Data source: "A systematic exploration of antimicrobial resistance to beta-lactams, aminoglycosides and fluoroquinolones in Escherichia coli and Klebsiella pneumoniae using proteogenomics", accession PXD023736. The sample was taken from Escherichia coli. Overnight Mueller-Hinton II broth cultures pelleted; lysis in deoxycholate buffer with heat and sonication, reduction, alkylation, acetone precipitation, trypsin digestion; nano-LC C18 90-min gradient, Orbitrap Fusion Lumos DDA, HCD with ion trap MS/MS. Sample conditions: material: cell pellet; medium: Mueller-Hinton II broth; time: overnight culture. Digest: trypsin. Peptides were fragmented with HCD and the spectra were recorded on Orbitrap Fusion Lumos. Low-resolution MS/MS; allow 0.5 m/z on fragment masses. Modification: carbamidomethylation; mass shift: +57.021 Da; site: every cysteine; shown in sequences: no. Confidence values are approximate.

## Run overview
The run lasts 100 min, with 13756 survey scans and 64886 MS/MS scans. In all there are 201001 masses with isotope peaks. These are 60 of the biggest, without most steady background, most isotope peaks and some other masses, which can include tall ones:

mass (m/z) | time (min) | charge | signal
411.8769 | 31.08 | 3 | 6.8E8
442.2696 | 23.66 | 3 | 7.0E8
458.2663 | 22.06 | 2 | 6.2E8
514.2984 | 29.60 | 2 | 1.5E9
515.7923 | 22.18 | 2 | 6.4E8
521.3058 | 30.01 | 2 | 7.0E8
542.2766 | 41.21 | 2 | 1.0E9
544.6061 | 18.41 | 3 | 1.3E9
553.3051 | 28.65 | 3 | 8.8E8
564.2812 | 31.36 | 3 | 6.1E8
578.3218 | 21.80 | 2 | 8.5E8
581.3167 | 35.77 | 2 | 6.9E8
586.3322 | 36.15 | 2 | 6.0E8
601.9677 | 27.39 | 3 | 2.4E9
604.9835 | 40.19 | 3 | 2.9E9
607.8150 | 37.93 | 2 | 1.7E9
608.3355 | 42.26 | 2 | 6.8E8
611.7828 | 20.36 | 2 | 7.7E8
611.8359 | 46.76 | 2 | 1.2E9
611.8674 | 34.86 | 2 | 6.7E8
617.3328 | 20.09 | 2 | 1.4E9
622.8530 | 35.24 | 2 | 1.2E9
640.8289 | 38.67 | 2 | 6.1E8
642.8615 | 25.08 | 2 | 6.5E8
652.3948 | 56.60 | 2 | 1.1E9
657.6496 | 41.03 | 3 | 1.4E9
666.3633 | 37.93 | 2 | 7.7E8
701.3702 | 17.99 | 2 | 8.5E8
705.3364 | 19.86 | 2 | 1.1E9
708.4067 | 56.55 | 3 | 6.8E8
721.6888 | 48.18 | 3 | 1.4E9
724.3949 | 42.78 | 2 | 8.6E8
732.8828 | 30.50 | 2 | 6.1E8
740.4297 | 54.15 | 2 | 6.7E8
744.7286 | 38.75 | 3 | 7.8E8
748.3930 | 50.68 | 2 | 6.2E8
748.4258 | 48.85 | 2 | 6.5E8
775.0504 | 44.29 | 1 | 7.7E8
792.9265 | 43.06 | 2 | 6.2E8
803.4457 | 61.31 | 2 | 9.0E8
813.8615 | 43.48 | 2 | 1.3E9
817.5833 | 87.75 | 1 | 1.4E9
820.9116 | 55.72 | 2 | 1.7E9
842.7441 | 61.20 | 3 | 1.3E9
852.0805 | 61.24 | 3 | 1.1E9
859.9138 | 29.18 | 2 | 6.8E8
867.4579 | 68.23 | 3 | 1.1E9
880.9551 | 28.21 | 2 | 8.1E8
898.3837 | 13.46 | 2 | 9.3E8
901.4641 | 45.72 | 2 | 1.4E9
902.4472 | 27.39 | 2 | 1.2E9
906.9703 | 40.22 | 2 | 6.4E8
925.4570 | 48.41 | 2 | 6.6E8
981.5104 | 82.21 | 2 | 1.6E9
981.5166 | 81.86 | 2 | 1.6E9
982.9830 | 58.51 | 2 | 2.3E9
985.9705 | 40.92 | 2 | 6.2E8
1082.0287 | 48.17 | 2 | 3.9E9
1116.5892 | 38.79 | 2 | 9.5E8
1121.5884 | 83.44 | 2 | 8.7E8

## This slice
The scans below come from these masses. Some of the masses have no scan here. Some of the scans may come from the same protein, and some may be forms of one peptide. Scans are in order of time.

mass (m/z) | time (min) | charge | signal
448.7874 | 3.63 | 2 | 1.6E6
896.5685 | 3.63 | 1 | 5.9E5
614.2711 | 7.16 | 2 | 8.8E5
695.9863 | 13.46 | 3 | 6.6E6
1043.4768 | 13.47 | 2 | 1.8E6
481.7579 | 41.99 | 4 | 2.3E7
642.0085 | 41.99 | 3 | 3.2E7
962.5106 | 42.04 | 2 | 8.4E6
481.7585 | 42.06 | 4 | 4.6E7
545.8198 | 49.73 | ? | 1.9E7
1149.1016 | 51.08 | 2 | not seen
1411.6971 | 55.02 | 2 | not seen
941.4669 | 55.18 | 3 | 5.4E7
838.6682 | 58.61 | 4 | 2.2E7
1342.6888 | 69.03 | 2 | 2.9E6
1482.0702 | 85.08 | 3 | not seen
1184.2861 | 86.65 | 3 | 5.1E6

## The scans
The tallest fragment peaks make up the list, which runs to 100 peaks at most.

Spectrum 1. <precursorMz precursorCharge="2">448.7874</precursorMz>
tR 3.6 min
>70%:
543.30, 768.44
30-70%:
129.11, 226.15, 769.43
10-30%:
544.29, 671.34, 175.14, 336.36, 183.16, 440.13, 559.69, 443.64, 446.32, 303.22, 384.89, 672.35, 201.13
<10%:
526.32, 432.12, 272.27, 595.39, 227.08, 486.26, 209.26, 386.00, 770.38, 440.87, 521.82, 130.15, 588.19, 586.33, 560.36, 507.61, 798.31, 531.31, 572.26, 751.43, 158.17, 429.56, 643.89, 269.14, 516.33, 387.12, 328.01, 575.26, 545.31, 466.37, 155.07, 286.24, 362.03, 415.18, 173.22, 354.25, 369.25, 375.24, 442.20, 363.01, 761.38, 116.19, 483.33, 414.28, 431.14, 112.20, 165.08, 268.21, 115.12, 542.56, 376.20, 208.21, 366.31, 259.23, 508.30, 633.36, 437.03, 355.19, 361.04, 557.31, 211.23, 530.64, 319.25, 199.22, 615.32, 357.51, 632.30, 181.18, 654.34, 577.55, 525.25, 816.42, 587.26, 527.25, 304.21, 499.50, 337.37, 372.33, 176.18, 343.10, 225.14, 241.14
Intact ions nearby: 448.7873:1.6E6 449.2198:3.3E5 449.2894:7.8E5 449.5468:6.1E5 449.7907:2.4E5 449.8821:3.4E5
Peaks accounted for: y_1 = 175.14, y_4 = 446.32, y_5 = 543.30, y_5²⁺ = 272.27, y_6 = 671.34, y_7 = 768.44, y_7²⁺ = 384.89, b_2 = 226.15, b_3 = 354.25, b_5 = 508.30, y_5-H2O = 525.25, y_5-NH3 = 526.32, y_6-NH3 = 654.34, y_7-NH3 = 751.43, b_2-H2O = 208.21, y_6²⁺ or b_3-H2O = 336.36, y_5-NH3 13C = 527.25, y_5 13C = 544.29, y_6 13C = 672.35, y_7 13C = 769.43
Proposed sequence: KPKPGLTR
Assignment confidence: 0.99

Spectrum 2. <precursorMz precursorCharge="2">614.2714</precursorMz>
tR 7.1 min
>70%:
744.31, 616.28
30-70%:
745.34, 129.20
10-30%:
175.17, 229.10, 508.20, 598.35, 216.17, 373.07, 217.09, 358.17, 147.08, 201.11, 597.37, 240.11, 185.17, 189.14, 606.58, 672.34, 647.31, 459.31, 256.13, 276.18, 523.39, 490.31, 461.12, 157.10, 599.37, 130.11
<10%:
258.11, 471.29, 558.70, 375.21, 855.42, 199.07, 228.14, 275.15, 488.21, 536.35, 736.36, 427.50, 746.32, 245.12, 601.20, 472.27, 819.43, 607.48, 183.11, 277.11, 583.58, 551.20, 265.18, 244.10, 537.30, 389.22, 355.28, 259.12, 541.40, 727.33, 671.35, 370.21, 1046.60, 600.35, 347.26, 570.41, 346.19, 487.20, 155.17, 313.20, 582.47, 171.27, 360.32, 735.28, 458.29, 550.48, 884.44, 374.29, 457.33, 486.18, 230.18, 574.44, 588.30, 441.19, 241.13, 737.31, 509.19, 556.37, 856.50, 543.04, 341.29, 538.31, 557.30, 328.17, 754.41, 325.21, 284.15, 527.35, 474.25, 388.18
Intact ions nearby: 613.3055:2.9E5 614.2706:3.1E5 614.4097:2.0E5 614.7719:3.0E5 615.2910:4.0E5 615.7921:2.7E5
Peaks accounted for: y_1 = 175.17, y_2 = 276.18, y_3 = 389.22, y_4 = 536.35, y_6 = 735.28, b_3 = 346.19, y_1-H2O = 157.10, y_2-H2O = 258.11, y_5-NH3 = 647.31, b_2-H2O = 199.07, b_3-H2O = 328.17, a_2 = 189.14
Proposed sequence: SEEM[Oxidation]AQM[Oxidation]ITR
Assignment confidence: 0.90

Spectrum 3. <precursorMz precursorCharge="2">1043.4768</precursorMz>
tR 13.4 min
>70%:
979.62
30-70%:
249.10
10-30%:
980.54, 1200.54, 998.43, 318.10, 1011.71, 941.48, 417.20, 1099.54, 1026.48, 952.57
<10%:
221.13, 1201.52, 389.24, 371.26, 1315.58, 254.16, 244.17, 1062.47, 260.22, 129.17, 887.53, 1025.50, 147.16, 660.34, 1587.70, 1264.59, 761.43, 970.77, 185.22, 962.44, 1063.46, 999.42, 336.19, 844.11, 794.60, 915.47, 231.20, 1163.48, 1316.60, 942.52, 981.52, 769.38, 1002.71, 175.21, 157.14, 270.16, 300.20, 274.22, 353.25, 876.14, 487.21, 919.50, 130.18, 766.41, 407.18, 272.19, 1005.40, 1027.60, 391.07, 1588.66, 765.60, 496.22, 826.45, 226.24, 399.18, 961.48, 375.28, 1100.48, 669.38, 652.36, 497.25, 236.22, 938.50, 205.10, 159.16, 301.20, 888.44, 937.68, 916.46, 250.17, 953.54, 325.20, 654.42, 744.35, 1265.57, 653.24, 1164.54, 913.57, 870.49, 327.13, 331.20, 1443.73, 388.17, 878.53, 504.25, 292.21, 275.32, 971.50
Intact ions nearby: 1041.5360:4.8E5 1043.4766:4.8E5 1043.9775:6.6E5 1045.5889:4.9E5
Peaks accounted for: y_1 = 147.16, y_2 = 260.22, y_3 = 389.24, y_4 = 504.25, y_5 = 660.34, y_6 = 761.43, y_8 = 1005.40, y_9 = 1062.47, y_11 = 1264.59, y_15²⁺ = 826.45, y_17²⁺ = 919.50, b_2 = 249.10, b_3 = 336.19, y_1-H2O = 129.17, y_3-H2O = 371.26, y_4-NH3 = 487.21, y_6-NH3 = 744.35, b_2-H2O = 231.20, b_3-H2O = 318.10, b_4-H2O = 417.20, a_2 = 221.13, a_4 = 407.18, y_11 13C = 1265.57
Proposed sequence: M[Oxidation]TSVGSQDTTGPM[Oxidation]TRDELK
Assignment confidence: 0.99

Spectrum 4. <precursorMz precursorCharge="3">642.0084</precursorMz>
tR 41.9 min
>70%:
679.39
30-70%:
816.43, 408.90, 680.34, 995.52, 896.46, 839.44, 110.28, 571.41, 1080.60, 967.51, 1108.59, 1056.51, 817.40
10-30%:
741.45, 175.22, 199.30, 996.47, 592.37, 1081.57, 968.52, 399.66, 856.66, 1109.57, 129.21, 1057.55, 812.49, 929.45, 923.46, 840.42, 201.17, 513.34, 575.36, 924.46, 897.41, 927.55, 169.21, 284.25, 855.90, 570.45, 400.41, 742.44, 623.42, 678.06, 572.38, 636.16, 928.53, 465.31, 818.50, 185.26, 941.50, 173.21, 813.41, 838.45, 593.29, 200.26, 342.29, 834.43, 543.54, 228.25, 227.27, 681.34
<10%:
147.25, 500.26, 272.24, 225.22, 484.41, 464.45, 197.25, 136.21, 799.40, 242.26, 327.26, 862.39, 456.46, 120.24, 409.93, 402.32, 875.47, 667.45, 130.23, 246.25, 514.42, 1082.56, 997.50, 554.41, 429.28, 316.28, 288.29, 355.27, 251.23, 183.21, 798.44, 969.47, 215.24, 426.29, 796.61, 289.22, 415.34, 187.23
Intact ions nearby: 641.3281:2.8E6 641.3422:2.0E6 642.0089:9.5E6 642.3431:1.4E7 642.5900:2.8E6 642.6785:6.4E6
Peaks accounted for: y_1 = 175.22, y_2 = 289.22, y_3 = 402.32, y_4 = 592.37, y_5 = 679.39, y_6 = 816.43, y_6²⁺ = 408.90, y_7 = 929.45, y_7²⁺ = 465.31, y_9²⁺ = 543.54, y_12²⁺ = 678.06, y_14²⁺ = 812.49, y_15²⁺ = 855.90, y_15³⁺ = 571.41, b_9 = 839.44, b_10 = 896.46, b_11 = 995.52, b_12 = 1108.59, b_13²⁺ = 623.42, b_17²⁺ = 875.47, y_6-H2O = 798.44, y_6-NH3 = 799.40, parent-H2O³⁺ = 636.16, y_4 13C = 593.29, y_5 13C = 680.34, y_6 13C = 817.40, b_9 13C = 840.42, b_10 13C = 897.41, b_11 13C = 996.47, b_12 13C = 1109.57
Proposed sequence: GGVSLRPGDGVIHSW[Trp->Kynurenin]LNR
Assignment confidence: 0.90

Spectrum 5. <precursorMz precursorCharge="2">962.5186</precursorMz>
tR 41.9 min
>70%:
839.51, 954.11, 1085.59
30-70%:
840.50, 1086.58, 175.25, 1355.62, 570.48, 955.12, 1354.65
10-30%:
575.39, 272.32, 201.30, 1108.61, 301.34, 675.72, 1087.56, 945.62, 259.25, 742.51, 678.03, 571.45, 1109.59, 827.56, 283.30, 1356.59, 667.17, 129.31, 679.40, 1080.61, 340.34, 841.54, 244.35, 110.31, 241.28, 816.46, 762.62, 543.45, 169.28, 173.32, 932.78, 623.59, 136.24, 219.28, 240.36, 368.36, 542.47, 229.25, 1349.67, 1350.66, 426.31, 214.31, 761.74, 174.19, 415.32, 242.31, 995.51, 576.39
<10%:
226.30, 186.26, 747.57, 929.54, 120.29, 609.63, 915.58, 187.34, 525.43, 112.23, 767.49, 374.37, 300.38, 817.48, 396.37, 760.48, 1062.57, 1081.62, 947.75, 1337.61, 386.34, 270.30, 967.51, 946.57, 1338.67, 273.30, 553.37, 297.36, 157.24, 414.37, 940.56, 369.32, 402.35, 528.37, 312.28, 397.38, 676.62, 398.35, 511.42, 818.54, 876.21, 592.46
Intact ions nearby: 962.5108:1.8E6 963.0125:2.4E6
Same neutral mass as scan 4, in a different charge state and at about the same time. Recurring here: scan 4's y_1, y_3, y_4, y_5, y_6, y_7, y_9²⁺ and y_12²⁺.
Peaks accounted for: y_1 = 175.25, y_3 = 402.35, y_4 = 592.46, y_5 = 679.40, y_6 = 816.46, y_7 = 929.54, y_9 = 1085.59, y_9²⁺ = 543.45, y_12 = 1354.65, y_12²⁺ = 678.03, b_3 = 214.31, b_4 = 301.34, b_5 = 414.37, b_6 = 570.48, b_9 = 839.51, b_11 = 995.51, b_12 = 1108.61, y_1-H2O = 157.24, y_4-NH3 = 575.39, b_4-H2O = 283.30, b_5-H2O = 396.37, b_6-NH3 = 553.37, a_3 = 186.26, a_5 = 386.34, a_6 = 542.47, imm(H) = 110.31, b_6 13C = 571.45, y_4-NH3 13C = 576.39, y_6 13C = 817.48, b_9 13C = 840.50, y_9 13C = 1086.58, b_12 13C = 1109.59, y_12 13C = 1355.62
Proposed sequence: GGVSLRPGDGVIHSW[Trp->Kynurenin]LNR
Assignment confidence: 0.90

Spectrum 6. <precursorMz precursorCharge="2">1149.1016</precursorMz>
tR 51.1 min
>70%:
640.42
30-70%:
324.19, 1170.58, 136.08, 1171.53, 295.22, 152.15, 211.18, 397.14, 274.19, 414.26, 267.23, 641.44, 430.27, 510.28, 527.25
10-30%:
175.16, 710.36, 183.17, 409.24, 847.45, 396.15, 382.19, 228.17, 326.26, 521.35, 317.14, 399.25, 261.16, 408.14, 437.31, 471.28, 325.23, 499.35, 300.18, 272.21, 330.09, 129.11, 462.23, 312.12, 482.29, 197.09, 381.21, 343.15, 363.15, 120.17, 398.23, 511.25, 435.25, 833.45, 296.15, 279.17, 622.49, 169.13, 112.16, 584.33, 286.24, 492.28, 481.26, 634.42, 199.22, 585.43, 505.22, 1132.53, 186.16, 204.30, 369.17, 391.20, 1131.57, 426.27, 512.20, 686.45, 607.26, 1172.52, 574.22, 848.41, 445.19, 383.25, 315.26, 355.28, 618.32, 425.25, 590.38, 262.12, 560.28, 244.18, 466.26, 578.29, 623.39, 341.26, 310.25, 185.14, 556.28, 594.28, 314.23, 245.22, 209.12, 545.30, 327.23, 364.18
Peaks accounted for: y_1 = 175.16, y_3 = 466.26, y_5 = 710.36, y_6 = 847.45, y_9 = 1170.58, b_2 = 228.17, b_3 = 343.15, b_4 = 414.26, b_5 = 527.25, b_6 = 640.42, b_2-NH3 = 211.18, b_3-NH3 = 326.26, b_4-H2O = 396.15, b_4-NH3 = 397.14, b_5-NH3 = 510.28, a_3 = 315.26, a_5 = 499.35, imm(F) = 120.17, imm(Y) = 136.08, b_6 13C = 641.44, y_6 13C = 848.41, y_9 13C = 1171.53
Proposed sequence: QVDAIIVSTSLPPEHPFYQR
Assignment confidence: 0.99

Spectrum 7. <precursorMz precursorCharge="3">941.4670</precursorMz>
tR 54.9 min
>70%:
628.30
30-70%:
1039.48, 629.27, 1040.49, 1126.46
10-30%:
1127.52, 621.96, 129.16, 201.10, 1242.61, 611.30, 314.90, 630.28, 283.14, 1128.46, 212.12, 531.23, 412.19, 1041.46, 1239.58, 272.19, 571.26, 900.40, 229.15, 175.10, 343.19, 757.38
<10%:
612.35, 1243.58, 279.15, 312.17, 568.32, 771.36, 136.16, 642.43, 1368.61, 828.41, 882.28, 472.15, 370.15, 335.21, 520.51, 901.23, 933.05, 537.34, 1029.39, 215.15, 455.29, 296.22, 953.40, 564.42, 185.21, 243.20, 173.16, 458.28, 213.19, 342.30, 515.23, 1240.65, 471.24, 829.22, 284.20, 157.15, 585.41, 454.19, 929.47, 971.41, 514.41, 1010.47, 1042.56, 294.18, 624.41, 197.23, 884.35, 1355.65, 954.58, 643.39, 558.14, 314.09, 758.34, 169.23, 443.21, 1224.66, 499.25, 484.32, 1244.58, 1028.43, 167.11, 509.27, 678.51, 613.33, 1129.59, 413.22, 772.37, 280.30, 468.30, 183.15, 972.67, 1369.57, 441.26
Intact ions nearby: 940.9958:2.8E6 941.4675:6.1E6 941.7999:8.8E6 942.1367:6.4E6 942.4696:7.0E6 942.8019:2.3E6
Peaks accounted for: y_1 = 175.10, y_2 = 335.21, y_4 = 531.23, y_5 = 628.30, y_5²⁺ = 314.90, y_6 = 757.38, y_7 = 828.41, y_9 = 1039.48, y_9²⁺ = 520.51, y_10 = 1126.46, y_11 = 1239.58, y_12 = 1368.61, b_2 = 201.10, b_3 = 314.09, b_4 = 443.21, b_5 = 571.26, b_6 = 642.43, b_7 = 771.36, b_8 = 900.40, b_9 = 971.41, b_10 = 1028.43, b_12 = 1242.61, b_12²⁺ = 621.96, b_13 = 1355.65, b_13²⁺ = 678.51, y_5-NH3 = 611.30, b_2-H2O = 183.15, b_3-H2O = 296.22, b_10-H2O = 1010.47, a_2 = 173.16, y_5-NH3 13C = 612.35, y_5 13C = 629.27, y_6 13C = 758.34, b_7 13C = 772.37, b_8 13C = 901.23, y_9 13C = 1040.49, y_11 13C = 1240.65, b_12 13C = 1243.58, y_12 13C = 1369.57
Proposed sequence: EALEKAEEAGVDLVEISPNAEPPVCR
Assignment confidence: 0.99

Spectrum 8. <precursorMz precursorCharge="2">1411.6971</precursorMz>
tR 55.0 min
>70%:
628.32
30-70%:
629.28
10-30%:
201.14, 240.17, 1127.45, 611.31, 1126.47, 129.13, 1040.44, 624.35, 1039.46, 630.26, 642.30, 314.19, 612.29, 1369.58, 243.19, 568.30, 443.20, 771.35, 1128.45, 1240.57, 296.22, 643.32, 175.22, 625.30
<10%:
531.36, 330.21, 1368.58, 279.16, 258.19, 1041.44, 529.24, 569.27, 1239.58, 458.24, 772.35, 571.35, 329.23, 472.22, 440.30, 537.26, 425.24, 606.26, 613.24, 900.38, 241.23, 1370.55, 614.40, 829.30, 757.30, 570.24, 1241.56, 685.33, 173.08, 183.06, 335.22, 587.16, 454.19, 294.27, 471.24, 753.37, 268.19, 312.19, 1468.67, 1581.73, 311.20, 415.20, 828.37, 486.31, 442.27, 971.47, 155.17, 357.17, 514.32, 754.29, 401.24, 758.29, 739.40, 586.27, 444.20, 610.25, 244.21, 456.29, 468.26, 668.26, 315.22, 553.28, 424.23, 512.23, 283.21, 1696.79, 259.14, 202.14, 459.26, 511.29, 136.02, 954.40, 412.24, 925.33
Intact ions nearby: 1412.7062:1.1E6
Same neutral mass as scan 7, in a different charge state and at about the same time. Recurring here: scan 7's y_4, y_5, y_6, y_7, y_9, y_10, y_11 and y_12.
Peaks accounted for: y_1 = 175.22, y_2 = 335.22, y_4 = 531.36, y_5 = 628.32, y_6 = 757.30, y_7 = 828.37, y_9 = 1039.46, y_10 = 1126.47, y_11 = 1239.58, y_12 = 1368.58, b_2 = 201.14, b_3 = 314.19, b_4 = 443.20, b_5 = 571.35, b_6 = 642.30, b_7 = 771.35, b_8 = 900.38, b_9 = 971.47, b_11 = 1127.45, b_16 = 1696.79, y_5-H2O = 610.25, y_5-NH3 = 611.31, y_6-H2O = 739.40, y_8-NH3 = 925.33, b_2-H2O = 183.06, b_3-H2O = 296.22, b_4-H2O = 425.24, b_5-H2O = 553.28, b_6-H2O = 624.35, b_7-H2O = 753.37, b_9-NH3 = 954.40, a_2 = 173.08, a_4 = 415.20, b_4 13C = 444.20, y_5 13C = 629.28, b_11 13C = 1128.45
Proposed sequence: EALEKAEEAGVDLVEISPNAEPPVCR
Assignment confidence: 0.99

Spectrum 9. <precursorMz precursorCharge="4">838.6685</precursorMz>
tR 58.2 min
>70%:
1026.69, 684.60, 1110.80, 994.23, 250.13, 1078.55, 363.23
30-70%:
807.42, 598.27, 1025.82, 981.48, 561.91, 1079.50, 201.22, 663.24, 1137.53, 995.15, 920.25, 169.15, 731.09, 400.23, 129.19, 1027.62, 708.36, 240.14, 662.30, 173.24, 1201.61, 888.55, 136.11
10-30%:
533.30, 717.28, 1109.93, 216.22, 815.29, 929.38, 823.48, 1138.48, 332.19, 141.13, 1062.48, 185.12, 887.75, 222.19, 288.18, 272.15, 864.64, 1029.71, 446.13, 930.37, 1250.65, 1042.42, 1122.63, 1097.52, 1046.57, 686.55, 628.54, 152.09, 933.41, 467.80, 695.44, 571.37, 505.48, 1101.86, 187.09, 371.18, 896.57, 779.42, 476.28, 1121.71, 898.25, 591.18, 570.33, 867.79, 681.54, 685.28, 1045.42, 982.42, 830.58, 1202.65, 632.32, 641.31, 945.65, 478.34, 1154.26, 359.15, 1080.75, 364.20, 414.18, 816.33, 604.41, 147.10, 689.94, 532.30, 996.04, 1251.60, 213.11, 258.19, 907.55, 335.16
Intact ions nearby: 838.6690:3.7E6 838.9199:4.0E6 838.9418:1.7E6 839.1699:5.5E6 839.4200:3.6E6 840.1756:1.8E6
Peaks accounted for: y_1 = 147.10, y_4 = 478.34, y_5 = 591.18, y_6 = 662.30, y_7²⁺ = 400.23, y_9²⁺ = 505.48, y_10 = 1122.63, y_10²⁺ = 561.91, y_16²⁺ = 920.25, y_18³⁺ = 684.60, y_19³⁺ = 708.36, y_22³⁺ = 807.42, b_2 = 201.22, b_3 = 258.19, b_9 = 933.41, b_10 = 1046.57, y_1-H2O = 129.19, b_7-H2O = 685.28, a_2 = 173.24
Proposed sequence: VTGETNTDDLSPAPDAW[Trp->Kynurenin]SRPDIPLHALAM[Oxidation]LK
Assignment confidence: 0.80

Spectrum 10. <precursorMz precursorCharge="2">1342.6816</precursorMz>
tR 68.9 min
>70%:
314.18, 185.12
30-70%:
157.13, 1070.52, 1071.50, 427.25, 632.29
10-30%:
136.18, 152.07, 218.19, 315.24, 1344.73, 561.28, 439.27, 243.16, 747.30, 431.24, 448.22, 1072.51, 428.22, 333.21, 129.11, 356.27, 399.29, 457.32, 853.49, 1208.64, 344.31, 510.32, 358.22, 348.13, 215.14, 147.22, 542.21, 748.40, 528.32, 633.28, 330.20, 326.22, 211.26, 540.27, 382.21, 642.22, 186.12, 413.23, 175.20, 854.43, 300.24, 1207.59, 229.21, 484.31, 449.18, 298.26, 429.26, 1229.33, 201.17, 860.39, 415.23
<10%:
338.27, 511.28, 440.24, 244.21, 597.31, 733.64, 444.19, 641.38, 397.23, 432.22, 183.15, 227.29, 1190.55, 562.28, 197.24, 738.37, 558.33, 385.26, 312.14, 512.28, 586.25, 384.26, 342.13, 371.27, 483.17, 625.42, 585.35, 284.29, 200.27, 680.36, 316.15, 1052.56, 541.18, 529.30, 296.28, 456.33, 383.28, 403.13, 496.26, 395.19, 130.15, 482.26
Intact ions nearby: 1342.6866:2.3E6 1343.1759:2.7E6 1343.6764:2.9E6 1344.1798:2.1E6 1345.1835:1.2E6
Peaks accounted for: y_1 = 147.22, y_2 = 218.19, y_3 = 333.21, y_4 = 448.22, y_5 = 561.28, y_6 = 632.29, y_7 = 747.30, y_8 = 860.39, y_11 = 1207.59, b_2 = 185.12, b_3 = 314.18, b_4 = 427.25, b_5 = 540.27, b_6 = 597.31, y_1-H2O = 129.11, y_2-NH3 = 201.17, y_10-H2O = 1052.56, y_11-NH3 = 1190.55, b_7-H2O = 680.36, a_2 = 157.13, a_4 = 399.29, y_10 or b_11-NH3 = 1070.52, imm(Y) = 136.18, y_5 13C = 562.28, y_6 13C = 633.28
Proposed sequence: AIELLGTM[Oxidation]QGGYNIHPLIDALDDAK
Assignment confidence: 0.99

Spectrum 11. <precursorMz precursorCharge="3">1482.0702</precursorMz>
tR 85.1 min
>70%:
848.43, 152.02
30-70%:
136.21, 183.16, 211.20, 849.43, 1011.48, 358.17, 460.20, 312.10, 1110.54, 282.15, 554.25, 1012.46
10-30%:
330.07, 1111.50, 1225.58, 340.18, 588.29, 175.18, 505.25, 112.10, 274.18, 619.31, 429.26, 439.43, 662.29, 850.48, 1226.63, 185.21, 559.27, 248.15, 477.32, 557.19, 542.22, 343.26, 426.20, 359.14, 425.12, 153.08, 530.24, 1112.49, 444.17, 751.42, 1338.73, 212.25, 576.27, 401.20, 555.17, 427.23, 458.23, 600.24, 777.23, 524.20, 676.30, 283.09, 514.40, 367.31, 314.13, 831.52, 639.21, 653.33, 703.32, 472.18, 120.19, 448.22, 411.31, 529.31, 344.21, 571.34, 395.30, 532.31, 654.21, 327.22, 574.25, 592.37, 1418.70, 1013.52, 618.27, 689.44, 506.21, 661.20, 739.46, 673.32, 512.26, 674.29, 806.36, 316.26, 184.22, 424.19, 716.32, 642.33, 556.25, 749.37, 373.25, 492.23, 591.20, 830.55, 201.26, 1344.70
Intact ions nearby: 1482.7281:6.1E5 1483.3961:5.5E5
Peaks accounted for: y_1 = 175.18, y_2 = 274.18, y_4 = 460.20, y_5 = 588.29, y_6 = 751.42, y_7 = 848.43, y_8 = 1011.48, y_9 = 1110.54, y_10 = 1225.58, y_11 = 1338.73, b_3 = 282.15, b_4 = 395.30, b_5 = 542.22, b_6 = 689.44, b_25²⁺ = 1344.70, imm(F) = 120.19, imm(Y) = 136.21, y_7 13C = 849.43, y_8 13C = 1012.46, y_9 13C = 1111.50, y_10 13C = 1226.63
Proposed sequence: IAPIFFNTM[Oxidation]EDAGALPIEVDVSNLNM[Oxidation]GDVIDVYPYKGEVR
Assignment confidence: 0.90

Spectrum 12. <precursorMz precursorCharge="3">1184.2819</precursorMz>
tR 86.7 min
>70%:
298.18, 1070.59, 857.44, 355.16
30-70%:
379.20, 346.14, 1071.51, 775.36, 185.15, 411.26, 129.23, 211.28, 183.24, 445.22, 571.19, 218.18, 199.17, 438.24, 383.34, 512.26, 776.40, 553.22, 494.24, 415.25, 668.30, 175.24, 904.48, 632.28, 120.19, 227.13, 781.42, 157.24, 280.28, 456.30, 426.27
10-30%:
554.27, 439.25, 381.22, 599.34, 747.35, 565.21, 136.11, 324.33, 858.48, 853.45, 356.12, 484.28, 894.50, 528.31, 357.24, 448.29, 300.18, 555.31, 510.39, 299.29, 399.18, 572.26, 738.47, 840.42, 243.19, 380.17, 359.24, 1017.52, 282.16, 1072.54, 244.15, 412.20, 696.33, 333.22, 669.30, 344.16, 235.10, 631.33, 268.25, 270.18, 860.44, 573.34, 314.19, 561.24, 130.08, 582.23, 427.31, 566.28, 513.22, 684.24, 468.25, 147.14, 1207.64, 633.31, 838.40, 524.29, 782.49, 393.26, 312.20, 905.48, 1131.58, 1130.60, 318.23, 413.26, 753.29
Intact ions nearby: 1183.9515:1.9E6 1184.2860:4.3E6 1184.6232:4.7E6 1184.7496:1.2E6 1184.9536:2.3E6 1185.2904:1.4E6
Peaks accounted for: y_1 = 147.14, y_2 = 218.18, y_3 = 333.22, y_4 = 448.29, y_5 = 561.24, y_6 = 632.28, y_7 = 747.35, y_8 = 860.44, y_10 = 1070.59, y_11 = 1207.64, b_2 = 185.15, b_3 = 298.18, b_4 = 411.26, b_5 = 512.26, b_7 = 738.47, b_4-H2O = 393.26, a_3 = 270.18, a_5 = 484.28, imm(Y) = 136.11, y_10 13C = 1071.51
Proposed sequence: SPLLTPEKAIELLGTM[Oxidation]QGGYN[Deamidated]IHPLIDALDDAK
Assignment confidence: 0.40
Other possibilities: SPLLTPEKAIELLGTM[Oxidation]QGGYNIHPLIDALDDAK via the M+1 peak (confidence 0.35); SPLLTPEKAIELLGTM[Oxidation]Q[Deamidated]GGYNIHPLIDALDDAK (confidence 0.15)

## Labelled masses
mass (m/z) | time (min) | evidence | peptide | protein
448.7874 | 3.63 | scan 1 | KPKPGLTR | cra
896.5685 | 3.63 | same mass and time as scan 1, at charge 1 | KPKPGLTR | cra
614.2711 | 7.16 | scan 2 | SEEM[Oxidation]AQM[Oxidation]ITR | sad
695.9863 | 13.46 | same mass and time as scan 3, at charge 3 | M[Oxidation]TSVGSQDTTGPM[Oxidation]TRDELK | acnB
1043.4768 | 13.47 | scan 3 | M[Oxidation]TSVGSQDTTGPM[Oxidation]TRDELK | acnB
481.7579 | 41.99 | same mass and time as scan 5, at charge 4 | GGVSLRPGDGVIHSW[Trp->Kynurenin]LNR | acnB
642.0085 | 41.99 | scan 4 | GGVSLRPGDGVIHSW[Trp->Kynurenin]LNR | acnB
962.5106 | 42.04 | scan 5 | GGVSLRPGDGVIHSW[Trp->Kynurenin]LNR | acnB
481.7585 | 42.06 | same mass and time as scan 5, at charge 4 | GGVSLRPGDGVIHSW[Trp->Kynurenin]LNR | acnB
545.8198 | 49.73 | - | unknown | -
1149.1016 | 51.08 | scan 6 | QVDAIIVSTSLPPEHPFYQR | cra
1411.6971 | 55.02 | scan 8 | EALEKAEEAGVDLVEISPNAEPPVCR | infC
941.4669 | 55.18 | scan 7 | EALEKAEEAGVDLVEISPNAEPPVCR | infC
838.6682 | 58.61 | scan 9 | VTGETNTDDLSPAPDAW[Trp->Kynurenin]SRPDIPLHALAM[Oxidation]LK (uncertain) | acnB, if the peptide is right
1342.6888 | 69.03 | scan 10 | AIELLGTM[Oxidation]QGGYNIHPLIDALDDAK | acnB
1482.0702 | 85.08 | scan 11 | IAPIFFNTM[Oxidation]EDAGALPIEVDVSNLNM[Oxidation]GDVIDVYPYKGEVR | acnB
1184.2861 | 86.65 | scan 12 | SPLLTPEKAIELLGTM[Oxidation]QGGYN[Deamidated]IHPLIDALDDAK (modification uncertain) | acnB

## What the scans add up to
- Scans 1 and 6: 2 peptides of Catabolite repressor/activator (cra, P0ACP3). These scans cover residues 117-136 and 313-320 of its 334 residues.
- Scans 3, 4, 5, 10, 11 and 12: 5 peptides of Aconitate hydratase B (acnB, P36683). These scans cover residues 78-110, 278-317, 408-426 and 468-485 of its 865 residues. Scan 9 may belong here too.